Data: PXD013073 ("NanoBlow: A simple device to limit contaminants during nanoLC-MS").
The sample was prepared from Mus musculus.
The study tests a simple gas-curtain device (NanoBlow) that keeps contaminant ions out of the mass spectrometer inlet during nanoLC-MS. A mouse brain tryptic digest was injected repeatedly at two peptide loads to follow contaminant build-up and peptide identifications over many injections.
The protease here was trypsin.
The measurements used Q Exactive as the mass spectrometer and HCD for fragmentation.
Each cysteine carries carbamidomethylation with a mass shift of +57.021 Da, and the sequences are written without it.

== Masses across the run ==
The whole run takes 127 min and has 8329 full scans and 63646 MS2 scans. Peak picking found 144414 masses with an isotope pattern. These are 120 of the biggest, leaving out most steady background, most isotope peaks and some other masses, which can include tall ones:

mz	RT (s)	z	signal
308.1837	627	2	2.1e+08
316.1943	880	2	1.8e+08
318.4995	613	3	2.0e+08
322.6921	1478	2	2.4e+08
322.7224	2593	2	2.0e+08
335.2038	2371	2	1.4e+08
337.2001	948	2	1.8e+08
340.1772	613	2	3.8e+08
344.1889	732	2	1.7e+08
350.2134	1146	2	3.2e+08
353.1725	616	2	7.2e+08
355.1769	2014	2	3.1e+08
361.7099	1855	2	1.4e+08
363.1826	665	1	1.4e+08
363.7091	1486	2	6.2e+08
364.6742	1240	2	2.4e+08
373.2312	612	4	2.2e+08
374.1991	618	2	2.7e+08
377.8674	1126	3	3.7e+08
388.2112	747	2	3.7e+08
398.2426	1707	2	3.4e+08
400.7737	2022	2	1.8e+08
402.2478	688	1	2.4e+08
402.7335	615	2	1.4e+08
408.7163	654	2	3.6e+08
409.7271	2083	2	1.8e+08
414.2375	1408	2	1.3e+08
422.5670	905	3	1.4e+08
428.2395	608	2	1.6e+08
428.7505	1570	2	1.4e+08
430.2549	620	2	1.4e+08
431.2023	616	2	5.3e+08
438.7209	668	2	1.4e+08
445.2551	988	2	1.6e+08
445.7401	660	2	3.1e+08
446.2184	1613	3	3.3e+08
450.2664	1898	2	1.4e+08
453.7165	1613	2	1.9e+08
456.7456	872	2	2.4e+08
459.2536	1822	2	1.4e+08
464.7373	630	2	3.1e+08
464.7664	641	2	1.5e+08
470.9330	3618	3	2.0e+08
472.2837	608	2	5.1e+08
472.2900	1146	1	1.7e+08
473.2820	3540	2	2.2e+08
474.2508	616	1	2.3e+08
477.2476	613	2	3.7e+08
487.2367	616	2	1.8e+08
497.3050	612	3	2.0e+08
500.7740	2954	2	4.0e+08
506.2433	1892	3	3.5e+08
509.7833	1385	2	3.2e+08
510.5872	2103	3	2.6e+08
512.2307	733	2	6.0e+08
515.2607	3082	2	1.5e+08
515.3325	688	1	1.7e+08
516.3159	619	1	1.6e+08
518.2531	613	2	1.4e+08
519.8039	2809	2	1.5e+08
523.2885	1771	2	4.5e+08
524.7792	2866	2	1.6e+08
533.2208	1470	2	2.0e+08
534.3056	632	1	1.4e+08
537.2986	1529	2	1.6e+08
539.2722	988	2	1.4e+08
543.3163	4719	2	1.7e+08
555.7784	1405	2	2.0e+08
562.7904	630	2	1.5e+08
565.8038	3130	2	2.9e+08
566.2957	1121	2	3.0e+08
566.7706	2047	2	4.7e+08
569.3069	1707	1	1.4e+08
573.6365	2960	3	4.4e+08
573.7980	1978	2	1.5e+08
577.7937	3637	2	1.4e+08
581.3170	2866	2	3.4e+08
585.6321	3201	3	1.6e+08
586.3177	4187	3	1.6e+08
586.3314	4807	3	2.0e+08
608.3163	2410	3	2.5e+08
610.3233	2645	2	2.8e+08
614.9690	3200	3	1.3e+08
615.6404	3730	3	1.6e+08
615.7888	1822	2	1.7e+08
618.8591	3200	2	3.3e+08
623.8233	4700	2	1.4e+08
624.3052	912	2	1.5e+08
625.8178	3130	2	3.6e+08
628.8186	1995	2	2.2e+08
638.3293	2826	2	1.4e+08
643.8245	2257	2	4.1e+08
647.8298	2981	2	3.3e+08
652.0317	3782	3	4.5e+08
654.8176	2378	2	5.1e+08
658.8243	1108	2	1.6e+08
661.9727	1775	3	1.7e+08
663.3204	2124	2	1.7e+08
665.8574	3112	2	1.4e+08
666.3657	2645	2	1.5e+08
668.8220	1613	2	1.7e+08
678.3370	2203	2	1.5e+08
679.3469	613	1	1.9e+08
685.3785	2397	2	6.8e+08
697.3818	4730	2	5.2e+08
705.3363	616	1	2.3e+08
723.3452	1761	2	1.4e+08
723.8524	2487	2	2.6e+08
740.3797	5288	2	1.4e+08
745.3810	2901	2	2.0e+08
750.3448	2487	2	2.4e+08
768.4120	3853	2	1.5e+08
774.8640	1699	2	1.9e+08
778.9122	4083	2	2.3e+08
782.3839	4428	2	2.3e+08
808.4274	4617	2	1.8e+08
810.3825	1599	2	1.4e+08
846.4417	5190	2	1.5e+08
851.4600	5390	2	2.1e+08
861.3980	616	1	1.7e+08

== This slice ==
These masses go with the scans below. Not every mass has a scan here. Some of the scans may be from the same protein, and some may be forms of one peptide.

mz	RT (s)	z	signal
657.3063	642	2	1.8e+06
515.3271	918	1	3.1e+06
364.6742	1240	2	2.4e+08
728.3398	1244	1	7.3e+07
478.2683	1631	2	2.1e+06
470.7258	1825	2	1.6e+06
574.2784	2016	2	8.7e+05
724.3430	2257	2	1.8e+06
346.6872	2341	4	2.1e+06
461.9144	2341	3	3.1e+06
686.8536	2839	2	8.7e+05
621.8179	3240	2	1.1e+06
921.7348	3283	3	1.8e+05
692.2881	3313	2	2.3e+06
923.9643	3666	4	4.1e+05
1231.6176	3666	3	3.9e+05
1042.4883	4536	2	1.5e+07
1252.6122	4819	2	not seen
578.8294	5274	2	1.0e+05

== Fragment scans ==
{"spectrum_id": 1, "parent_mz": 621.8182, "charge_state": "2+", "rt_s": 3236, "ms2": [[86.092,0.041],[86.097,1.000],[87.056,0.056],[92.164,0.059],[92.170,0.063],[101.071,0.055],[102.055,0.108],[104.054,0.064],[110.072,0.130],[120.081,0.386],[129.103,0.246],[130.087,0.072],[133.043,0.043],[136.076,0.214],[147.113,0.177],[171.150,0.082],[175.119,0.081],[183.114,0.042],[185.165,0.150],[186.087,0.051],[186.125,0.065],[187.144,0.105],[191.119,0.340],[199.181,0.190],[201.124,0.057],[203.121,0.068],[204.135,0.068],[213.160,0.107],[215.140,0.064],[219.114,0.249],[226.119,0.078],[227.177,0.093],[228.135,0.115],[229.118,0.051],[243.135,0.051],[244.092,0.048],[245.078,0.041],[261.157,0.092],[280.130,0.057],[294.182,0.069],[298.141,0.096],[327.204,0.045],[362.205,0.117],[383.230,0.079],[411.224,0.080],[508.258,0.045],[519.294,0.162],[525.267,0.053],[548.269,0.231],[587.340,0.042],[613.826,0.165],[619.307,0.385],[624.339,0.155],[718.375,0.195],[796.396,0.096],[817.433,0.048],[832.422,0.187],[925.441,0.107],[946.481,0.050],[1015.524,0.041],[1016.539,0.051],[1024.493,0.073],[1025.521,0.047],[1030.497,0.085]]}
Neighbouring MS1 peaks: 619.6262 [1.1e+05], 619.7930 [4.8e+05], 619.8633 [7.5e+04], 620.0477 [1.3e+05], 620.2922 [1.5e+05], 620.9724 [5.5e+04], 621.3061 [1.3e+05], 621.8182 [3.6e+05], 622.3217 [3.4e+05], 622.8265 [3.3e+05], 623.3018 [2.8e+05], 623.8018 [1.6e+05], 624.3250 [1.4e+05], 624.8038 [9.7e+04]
Assignment: [-17.0265]-QSVLNVAGETGGK
P(correct): 99%
Fragment matches: 86.10 imm(L/I); 619.31 y7; 129.10 y1-H2O; 548.27 y6; 718.38 y8; 832.42 y9; 147.11 y1; 624.34 b6; 362.21 y4; 228.14 int(VAG); 102.06 imm(E); 298.14 b3; 261.16 y3; 411.22 b4; 383.23 a4; 130.09 y1-NH3; 204.14 y2; 186.13 y2-H2O; 280.13 b3-H2O; 87.06 imm(N); 101.07 imm(Q); 525.27 b5; 327.20 int(VLN)

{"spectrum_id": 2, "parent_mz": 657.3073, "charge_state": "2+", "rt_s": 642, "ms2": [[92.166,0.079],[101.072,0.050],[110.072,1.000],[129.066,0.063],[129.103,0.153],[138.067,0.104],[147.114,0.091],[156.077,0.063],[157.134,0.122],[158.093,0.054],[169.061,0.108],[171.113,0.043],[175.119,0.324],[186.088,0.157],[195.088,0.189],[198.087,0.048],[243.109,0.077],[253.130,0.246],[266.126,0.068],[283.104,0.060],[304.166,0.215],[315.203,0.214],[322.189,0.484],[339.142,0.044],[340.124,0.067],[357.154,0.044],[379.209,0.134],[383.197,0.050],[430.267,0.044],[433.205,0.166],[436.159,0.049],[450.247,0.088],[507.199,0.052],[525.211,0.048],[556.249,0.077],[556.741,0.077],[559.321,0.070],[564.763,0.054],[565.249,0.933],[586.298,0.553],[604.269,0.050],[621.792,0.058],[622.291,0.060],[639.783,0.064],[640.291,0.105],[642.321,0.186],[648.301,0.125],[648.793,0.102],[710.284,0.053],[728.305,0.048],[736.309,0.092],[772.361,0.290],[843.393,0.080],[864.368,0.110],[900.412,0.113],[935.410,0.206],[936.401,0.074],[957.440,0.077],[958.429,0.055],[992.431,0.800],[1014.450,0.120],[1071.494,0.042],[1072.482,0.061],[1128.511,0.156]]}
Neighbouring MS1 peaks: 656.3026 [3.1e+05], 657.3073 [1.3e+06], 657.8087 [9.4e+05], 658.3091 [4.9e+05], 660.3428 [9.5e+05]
Assignment: GQGGGGGAGEPGGAER
P(correct): 90%
Fragment matches: 992.43 b14-H2O; 586.30 y6; 175.12 y1; 772.36 y8; 304.17 y2; 186.09 b2; 1128.51 y14; 648.30 precursor-H2O²⁺; 1014.45 y12; 900.41 y10; 864.37 b12-H2O; 169.06 b2-NH3; 648.79 precursor-NH3²⁺; 843.39 y9; 243.11 b3; 957.44 y11; 556.25 y14-NH3²⁺; 340.12 b5-NH3; 129.07 int(GA); 283.10 b4-NH3; 564.76 y14²⁺; 158.09 a2; 710.28 b10-H2O; 101.07 imm(Q); 525.21 b8-NH3; 728.31 b10; 357.15 b5; 339.14 b5-H2O; 1071.49 y13

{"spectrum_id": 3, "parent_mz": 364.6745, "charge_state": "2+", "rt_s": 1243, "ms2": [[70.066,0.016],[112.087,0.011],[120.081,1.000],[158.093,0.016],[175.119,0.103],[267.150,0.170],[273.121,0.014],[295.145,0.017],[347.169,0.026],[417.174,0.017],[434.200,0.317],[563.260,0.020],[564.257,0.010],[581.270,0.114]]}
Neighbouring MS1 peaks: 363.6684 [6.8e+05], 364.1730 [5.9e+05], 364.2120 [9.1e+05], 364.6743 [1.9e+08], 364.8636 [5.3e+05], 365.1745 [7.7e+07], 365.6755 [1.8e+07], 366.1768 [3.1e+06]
Assignment: QGSGSHR
P(correct): 90%
Fragment matches: 175.12 y1; 417.17 b5; 158.09 a2; 273.12 b3; 112.09 imm(R-NH3)

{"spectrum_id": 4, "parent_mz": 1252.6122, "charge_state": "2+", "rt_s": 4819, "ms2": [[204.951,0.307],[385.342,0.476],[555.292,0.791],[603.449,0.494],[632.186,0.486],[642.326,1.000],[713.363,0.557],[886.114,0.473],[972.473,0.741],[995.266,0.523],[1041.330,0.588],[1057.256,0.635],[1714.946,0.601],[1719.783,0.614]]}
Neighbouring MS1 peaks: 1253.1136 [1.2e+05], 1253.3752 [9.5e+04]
Assignment: WGQTLPTTSSTDEGNPKREGGER isolated at M+1
P(correct): 55%
Fragment matches: 972.47 b9; 1719.78 y16

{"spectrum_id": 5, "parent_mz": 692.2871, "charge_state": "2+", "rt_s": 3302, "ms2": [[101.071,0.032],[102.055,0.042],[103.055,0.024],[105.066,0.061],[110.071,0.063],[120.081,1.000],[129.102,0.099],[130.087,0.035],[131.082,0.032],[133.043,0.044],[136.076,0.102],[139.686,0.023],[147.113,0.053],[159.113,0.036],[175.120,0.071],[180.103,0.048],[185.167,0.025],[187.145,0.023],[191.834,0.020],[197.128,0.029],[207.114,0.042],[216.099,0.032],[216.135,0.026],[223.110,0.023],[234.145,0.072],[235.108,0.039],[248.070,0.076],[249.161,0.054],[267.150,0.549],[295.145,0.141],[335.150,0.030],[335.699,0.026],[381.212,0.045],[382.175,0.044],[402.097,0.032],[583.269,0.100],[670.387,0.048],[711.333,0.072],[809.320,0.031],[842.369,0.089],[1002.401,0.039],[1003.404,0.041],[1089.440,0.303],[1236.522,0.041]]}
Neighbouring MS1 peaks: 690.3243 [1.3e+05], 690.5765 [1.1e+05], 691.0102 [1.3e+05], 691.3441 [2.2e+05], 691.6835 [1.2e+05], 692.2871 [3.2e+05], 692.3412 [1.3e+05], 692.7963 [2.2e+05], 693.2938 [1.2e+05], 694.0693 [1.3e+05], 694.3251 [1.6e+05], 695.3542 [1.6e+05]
Assignment: FFSCMQSDFSK
P(correct): 99%
Fragment matches: 120.08 imm(F); 267.15 a2; 1089.44 y9; 295.15 b2; 583.27 y5; 129.10 y1-H2O; 842.37 y7; 248.07 int(SC); 234.15 y2; 711.33 y6; 147.11 y1; 381.21 y3; 382.18 b3; 133.04 imm(C(cam)); 207.11 int(FS-CO); 1236.52 y10; 1003.40 y8 isotope; 235.11 int(FS); 1002.40 y8; 130.09 y1-NH3; 101.07 imm(Q); 216.10 int(QS); 216.14 y2-H2O

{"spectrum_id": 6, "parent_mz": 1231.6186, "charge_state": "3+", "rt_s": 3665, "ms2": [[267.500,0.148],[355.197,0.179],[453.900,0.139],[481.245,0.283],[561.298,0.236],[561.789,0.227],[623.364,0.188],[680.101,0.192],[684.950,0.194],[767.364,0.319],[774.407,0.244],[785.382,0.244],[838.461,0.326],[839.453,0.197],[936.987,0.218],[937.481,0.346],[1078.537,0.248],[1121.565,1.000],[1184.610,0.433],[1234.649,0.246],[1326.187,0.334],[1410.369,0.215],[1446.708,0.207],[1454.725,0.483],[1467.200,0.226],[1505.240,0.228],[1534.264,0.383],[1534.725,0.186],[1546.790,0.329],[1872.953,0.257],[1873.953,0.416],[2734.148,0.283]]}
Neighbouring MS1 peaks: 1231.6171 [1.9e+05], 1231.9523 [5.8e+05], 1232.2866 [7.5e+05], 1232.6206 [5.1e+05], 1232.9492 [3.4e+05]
Assignment: GSPGSIQGTPCPGTQLGPQPAASPSQLPADQSPHTLR
P(correct): 90%
Fragment matches: 1121.57 y10; 1454.73 y28²⁺; 1873.95 y18 isotope; 937.48 y18²⁺ isotope; 1326.19 y26²⁺; 1546.79 y14; 838.46 y7; 767.36 b9-H2O; 481.25 b6-H2O; 1872.95 y18; 1234.65 y11; 785.38 b9; 561.30 y10²⁺; 1505.24 y29²⁺; 936.99 y18²⁺; 623.36 y5; 355.20 int(PGSI)

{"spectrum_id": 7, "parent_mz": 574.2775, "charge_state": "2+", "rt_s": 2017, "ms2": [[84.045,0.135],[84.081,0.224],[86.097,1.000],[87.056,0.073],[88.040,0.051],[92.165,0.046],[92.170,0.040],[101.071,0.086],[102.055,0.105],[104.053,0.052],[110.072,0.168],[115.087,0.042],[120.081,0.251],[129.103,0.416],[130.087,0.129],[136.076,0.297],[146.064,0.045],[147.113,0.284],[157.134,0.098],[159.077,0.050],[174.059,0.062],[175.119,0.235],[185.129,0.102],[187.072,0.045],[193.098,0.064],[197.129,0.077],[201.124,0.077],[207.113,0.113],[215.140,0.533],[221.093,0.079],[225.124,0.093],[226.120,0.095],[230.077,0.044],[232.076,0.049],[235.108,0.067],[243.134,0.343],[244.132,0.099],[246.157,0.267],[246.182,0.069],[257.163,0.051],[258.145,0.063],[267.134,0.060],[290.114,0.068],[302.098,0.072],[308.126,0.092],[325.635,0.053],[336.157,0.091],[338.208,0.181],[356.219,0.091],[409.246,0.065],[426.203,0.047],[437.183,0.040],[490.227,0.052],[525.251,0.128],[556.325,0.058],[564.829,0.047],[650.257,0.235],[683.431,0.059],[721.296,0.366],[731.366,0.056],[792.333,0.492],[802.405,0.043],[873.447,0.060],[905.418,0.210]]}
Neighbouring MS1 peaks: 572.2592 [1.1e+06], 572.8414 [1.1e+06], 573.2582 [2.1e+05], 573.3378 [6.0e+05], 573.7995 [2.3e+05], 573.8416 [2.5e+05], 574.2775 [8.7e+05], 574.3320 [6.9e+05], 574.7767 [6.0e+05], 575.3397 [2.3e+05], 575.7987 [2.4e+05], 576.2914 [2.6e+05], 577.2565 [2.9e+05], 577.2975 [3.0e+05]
Assignment: ELLAACEDAR
P(correct): 99%
Fragment matches: 86.10 imm(L/I); 215.14 a2; 792.33 y7; 721.30 y6; 243.13 b2; 246.16 y2; 175.12 y1; 650.26 y5; 905.42 y8; 338.21 b3-H2O; 84.05 imm(E-H2O); 102.06 a1; 185.13 int(LA); 157.13 int(LA-CO); 225.12 b2-H2O; 356.22 b3; 409.25 b4-H2O; 325.64 y5²⁺; 490.23 y4; 88.04 imm(D); 159.08 int(DA-CO); 232.08 int(AC); 187.07 int(DA)

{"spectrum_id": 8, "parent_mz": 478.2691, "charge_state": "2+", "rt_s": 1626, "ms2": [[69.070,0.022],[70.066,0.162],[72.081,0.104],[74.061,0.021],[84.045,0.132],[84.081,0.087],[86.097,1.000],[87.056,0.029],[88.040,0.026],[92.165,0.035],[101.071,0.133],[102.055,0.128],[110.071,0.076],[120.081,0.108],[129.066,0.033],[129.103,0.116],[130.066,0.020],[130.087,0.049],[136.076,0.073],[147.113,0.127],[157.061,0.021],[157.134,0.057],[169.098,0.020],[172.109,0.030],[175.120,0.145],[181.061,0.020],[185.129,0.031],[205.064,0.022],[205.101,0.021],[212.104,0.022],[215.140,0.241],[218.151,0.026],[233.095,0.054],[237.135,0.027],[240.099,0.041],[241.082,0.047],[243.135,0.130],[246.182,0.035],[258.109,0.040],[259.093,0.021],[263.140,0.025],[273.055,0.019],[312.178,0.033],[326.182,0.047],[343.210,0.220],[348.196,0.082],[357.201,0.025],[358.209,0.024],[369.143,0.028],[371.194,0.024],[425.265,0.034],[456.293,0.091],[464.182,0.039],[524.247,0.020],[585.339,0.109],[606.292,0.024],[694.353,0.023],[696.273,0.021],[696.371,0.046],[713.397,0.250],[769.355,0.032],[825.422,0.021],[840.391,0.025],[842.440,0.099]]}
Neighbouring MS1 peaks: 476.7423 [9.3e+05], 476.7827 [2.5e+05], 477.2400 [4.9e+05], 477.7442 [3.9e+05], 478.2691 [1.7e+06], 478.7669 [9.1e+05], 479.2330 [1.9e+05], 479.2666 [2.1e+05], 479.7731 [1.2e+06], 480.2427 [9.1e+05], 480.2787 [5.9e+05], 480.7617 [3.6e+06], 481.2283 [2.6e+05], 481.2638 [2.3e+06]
Assignment: IEQELPAR
P(correct): 99%
Fragment matches: 86.10 imm(L/I); 713.40 y6; 215.14 a2; 343.21 y3; 70.07 imm(P); 175.12 y1; 101.07 imm(Q); 84.05 imm(E-H2O); 243.14 b2; 102.06 imm(E); 585.34 y5; 842.44 y7; 456.29 y4; 348.20 y6-H2O²⁺; 326.18 y3-NH3; 696.37 y6-NH3; 240.10 int(EQ-H2O); 258.11 int(EQ); 357.20 y6²⁺; 371.19 b3; 169.10 int(PA)

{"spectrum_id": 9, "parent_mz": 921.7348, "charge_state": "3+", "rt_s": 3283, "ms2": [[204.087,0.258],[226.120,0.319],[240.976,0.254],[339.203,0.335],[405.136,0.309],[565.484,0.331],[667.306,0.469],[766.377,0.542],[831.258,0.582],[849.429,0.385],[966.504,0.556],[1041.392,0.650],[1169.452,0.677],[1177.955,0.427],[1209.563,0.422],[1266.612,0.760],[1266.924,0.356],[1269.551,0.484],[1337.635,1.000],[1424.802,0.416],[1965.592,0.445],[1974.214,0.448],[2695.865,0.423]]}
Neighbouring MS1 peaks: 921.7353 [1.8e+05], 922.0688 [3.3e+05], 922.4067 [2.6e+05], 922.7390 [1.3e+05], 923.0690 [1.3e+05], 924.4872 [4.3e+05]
Assignment: SCHGNCDPIQQEAGGGETVVTFEDR
P(correct): 90%
Fragment matches: 1337.64 y13; 1266.61 y12; 1169.45 b10; 1041.39 b9; 831.26 b7; 966.50 y8; 766.38 y6; 667.31 y5; 1209.56 y11; 339.20 int(PIQ)

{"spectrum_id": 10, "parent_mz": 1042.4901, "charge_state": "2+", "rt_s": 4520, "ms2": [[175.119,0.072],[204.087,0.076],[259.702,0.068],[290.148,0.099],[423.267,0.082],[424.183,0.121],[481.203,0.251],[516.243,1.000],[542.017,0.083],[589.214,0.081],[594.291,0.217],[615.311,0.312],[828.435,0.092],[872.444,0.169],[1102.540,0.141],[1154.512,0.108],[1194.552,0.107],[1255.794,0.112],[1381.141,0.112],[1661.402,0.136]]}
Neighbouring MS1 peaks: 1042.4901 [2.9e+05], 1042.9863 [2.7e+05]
Assignment: [-17.0265]-QPSGAGLCDITEGTVVPEDR
P(correct): 90%
Fragment matches: 516.24 y4; 615.31 y5; 481.20 b6; 594.29 b7; 872.44 y8; 1102.54 y10; 424.18 b5; 290.15 y2; 175.12 y1

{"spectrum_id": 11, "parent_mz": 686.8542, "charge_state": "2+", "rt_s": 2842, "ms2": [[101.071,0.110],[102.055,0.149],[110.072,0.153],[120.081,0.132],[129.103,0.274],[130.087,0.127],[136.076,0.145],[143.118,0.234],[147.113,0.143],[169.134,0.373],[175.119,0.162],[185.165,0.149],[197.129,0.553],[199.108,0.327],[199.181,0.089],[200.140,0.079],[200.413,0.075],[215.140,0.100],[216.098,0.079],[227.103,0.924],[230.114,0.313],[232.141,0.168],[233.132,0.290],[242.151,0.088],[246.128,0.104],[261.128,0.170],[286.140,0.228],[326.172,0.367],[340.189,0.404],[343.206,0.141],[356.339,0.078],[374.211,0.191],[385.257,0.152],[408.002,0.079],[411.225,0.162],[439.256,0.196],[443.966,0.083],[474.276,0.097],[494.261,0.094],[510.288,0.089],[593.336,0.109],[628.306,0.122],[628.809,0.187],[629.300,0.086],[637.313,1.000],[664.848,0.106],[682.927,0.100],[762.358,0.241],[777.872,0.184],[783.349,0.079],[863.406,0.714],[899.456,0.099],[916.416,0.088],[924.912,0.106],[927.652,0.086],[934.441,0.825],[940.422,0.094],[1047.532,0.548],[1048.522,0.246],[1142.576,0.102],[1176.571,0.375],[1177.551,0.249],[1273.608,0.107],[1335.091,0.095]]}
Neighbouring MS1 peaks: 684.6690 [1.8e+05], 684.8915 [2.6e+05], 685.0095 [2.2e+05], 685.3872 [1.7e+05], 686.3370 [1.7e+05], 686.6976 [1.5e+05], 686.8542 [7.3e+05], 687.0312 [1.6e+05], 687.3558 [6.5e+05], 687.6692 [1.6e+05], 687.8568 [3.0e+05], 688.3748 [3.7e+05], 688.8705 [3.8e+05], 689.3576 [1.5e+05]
Assignment: VPELATCQELGR
P(correct): 99%
Fragment matches: 637.31 y11²⁺; 227.10 int(PE); 934.44 y8; 863.41 y7; 197.13 b2; 1047.53 y9; 340.19 int(PEL); 1176.57 y10; 169.13 a2; 326.17 b3; 199.11 int(PE-CO); 762.36 y6; 439.26 b4; 628.81 y11-NH3²⁺; 232.14 y2; 411.23 int(PELA); 175.12 y1; 102.06 imm(E); 628.31 y11-H2O²⁺; 101.07 imm(Q); 593.34 b6-H2O; 510.29 b5

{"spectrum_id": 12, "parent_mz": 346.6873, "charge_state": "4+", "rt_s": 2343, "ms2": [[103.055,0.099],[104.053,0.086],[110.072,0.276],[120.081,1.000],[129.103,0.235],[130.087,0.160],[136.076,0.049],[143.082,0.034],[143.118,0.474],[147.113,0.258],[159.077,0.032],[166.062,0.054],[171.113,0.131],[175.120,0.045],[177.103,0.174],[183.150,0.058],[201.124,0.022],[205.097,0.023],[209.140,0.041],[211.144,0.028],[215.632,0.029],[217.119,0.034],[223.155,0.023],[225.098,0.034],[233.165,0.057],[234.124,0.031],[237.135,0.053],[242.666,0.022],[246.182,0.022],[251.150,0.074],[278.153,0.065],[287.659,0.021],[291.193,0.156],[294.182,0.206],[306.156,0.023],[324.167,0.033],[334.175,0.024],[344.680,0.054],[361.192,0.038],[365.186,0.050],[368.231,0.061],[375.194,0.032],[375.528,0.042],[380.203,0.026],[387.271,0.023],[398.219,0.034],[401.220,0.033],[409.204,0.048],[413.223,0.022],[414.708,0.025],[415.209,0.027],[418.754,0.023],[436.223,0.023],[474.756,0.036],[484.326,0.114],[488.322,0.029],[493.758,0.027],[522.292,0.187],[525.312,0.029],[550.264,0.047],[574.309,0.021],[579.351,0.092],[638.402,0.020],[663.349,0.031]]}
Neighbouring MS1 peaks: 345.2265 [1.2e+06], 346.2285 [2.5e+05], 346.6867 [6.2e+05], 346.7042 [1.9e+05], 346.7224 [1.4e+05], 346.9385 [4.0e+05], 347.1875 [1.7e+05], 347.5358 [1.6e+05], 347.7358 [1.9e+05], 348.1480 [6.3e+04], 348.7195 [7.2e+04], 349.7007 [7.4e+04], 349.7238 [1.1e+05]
Assignment: FIHVSHLNASMK
P(correct): 99%
Fragment matches: 120.08 imm(F); 110.07 imm(H); 147.11 y1; 129.10 y1-H2O; 130.09 y1-NH3; 104.05 imm(M); 251.15 int(IH); 278.15 y2; 233.17 a2; 237.14 int(HV); 365.19 y3; 550.26 y5; 375.53 y10³⁺ isotope; 209.14 int(HV-CO); 361.19 b6²⁺; 474.76 b8²⁺; 225.10 int(SH); 398.22 b3; 324.17 int(HVS); 375.19 y10³⁺; 159.08 int(AS); 663.35 y6; 493.76 y9²⁺; 436.22 y4; 223.16 int(IH-CO); 306.16 int(HVS-H2O)

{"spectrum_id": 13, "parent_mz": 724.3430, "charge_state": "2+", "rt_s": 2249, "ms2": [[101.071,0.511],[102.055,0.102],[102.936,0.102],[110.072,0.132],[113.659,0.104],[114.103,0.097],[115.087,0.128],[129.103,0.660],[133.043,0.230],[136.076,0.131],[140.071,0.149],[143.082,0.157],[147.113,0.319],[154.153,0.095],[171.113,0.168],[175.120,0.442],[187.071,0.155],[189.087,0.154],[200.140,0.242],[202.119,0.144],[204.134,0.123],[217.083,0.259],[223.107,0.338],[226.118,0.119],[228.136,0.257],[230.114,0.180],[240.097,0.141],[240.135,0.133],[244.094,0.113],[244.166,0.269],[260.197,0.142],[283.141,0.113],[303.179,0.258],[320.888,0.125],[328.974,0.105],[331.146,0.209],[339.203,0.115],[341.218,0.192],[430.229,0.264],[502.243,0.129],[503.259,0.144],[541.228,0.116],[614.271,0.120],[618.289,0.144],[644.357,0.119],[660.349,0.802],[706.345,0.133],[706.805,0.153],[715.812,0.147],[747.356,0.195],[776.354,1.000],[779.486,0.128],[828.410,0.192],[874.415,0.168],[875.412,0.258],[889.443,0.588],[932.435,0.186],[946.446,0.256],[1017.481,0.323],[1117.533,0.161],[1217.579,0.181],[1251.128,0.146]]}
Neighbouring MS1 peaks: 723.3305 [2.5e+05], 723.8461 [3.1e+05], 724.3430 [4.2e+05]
Assignment: ADGSDLISADAEQR
P(correct): 99%
Fragment matches: 776.35 y7; 889.44 y8; 101.07 imm(Q); 175.12 y1; 303.18 y2; 187.07 b2; 503.26 y4; 618.29 y5; 541.23 b6-H2O; 244.09 b3; 102.06 imm(E)

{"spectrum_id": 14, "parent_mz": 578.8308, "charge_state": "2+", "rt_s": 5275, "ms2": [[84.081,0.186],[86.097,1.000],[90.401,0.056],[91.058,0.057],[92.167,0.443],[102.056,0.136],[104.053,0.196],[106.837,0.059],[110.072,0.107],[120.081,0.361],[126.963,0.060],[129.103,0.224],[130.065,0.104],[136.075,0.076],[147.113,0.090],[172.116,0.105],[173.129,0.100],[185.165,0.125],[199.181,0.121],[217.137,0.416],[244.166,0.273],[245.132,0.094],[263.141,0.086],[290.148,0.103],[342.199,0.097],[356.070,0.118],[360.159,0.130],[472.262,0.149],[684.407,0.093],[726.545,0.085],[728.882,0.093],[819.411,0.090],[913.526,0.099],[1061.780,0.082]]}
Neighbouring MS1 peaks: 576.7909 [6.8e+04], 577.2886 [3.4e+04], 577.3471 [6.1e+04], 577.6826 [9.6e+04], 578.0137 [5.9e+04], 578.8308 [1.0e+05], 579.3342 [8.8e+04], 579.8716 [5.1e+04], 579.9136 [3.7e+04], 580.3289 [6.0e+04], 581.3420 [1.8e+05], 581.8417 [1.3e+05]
Assignment: MLDLLVPMPK
P(correct): 99%
Fragment matches: 86.10 imm(L/I); 217.14 a2; 244.17 y2; 129.10 y1-H2O; 104.05 imm(M); 84.08 imm(K-NH3); 472.26 y4; 360.16 b3; 245.13 b2; 684.41 y6; 147.11 y1

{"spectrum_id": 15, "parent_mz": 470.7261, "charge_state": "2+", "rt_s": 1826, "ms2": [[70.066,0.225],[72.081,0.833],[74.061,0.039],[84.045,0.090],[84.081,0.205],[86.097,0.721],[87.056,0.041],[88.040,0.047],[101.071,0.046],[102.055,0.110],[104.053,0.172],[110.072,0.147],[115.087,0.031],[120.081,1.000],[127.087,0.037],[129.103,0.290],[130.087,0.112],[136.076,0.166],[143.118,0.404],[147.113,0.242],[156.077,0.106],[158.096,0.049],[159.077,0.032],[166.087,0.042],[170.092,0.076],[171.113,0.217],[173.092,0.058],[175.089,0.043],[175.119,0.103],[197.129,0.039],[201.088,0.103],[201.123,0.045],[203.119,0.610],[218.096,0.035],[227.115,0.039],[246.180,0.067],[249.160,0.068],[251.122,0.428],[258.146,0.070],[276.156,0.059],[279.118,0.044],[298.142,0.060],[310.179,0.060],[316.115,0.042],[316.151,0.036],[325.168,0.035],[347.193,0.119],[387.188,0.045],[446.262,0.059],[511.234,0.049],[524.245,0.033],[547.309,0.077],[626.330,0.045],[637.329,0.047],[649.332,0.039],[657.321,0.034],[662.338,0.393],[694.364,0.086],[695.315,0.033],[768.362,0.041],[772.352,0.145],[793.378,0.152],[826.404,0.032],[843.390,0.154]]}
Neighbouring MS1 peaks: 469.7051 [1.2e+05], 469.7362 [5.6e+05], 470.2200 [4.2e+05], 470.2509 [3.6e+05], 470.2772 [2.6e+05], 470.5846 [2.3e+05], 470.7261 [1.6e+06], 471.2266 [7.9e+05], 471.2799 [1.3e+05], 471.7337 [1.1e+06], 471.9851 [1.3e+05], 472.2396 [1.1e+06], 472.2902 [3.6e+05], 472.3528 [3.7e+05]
Assignment: FMDTVAEK
P(correct): 99%
Fragment matches: 120.08 imm(F); 72.08 imm(V); 251.12 a2; 143.12 int(VA-CO); 662.34 y6; 129.10 y1-H2O; 147.11 y1; 171.11 int(VA); 84.08 imm(K-NH3); 104.05 imm(M); 793.38 y7; 347.19 y3; 130.09 y1-NH3; 102.06 imm(E); 201.09 int(AE); 84.05 imm(E-H2O); 547.31 y5; 258.15 y2-H2O; 298.14 int(DTV-H2O); 446.26 y4; 276.16 y2; 173.09 int(AE-CO); 88.04 imm(D); 387.19 int(DTVA); 201.12 int(TV); 279.12 b2; 74.06 imm(T); 316.15 int(DTV)

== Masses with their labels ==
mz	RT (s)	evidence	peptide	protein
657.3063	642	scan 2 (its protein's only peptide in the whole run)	GQGGGGGAGEPGGAER	Adcy1 (rests on one peptide)
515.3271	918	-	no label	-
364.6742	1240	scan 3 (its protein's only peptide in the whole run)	QGSGSHR	Efcab14 (rests on one peptide)
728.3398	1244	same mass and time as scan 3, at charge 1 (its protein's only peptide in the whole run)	QGSGSHR	Efcab14 (rests on one peptide)
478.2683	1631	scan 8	IEQELPAR	Nptxr
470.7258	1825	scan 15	FMDTVAEK	Clu
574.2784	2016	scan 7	ELLAACEDAR	Sptbn4
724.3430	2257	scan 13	ADGSDLISADAEQR	Pex5l
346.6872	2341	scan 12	FIHVSHLNASMK	Ndufa9
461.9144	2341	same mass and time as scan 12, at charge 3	FIHVSHLNASMK	Ndufa9
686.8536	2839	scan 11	VPELATCQELGR	Sptbn4
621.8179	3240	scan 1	[-17.0265]-QSVLNVAGETGGK	Slc6a17
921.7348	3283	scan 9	SCHGNCDPIQQEAGGGETVVTFEDR	Cacna1e
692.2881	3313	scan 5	FFSCMQSDFSK	Sirt2
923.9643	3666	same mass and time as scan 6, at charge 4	GSPGSIQGTPCPGTQLGPQPAASPSQLPADQSPHTLR	Arhgap44
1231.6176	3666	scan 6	GSPGSIQGTPCPGTQLGPQPAASPSQLPADQSPHTLR	Arhgap44
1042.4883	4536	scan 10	[-17.0265]-QPSGAGLCDITEGTVVPEDR	Stxbp5
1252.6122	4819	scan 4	WGQTLPTTSSTDEGNPKREGGER isolated at M+1 (uncertain)	Sptbn4, if the peptide is right
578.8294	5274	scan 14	MLDLLVPMPK	Cacna1e

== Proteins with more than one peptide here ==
- Scans 7 and 11: 2 peptides of Spectrin beta chain (Sptbn4, E9PX29). These scans cover residues 1922-1931 and 1991-2002 of its 2561 residues. Scan 4 may belong here too.
- Scans 9 and 14: 2 peptides of Voltage-dependent R-type calcium channel subunit alpha-1E (Cacna1e, Q61290). These scans cover residues 888-912 and 1853-1862 of its 2272 residues.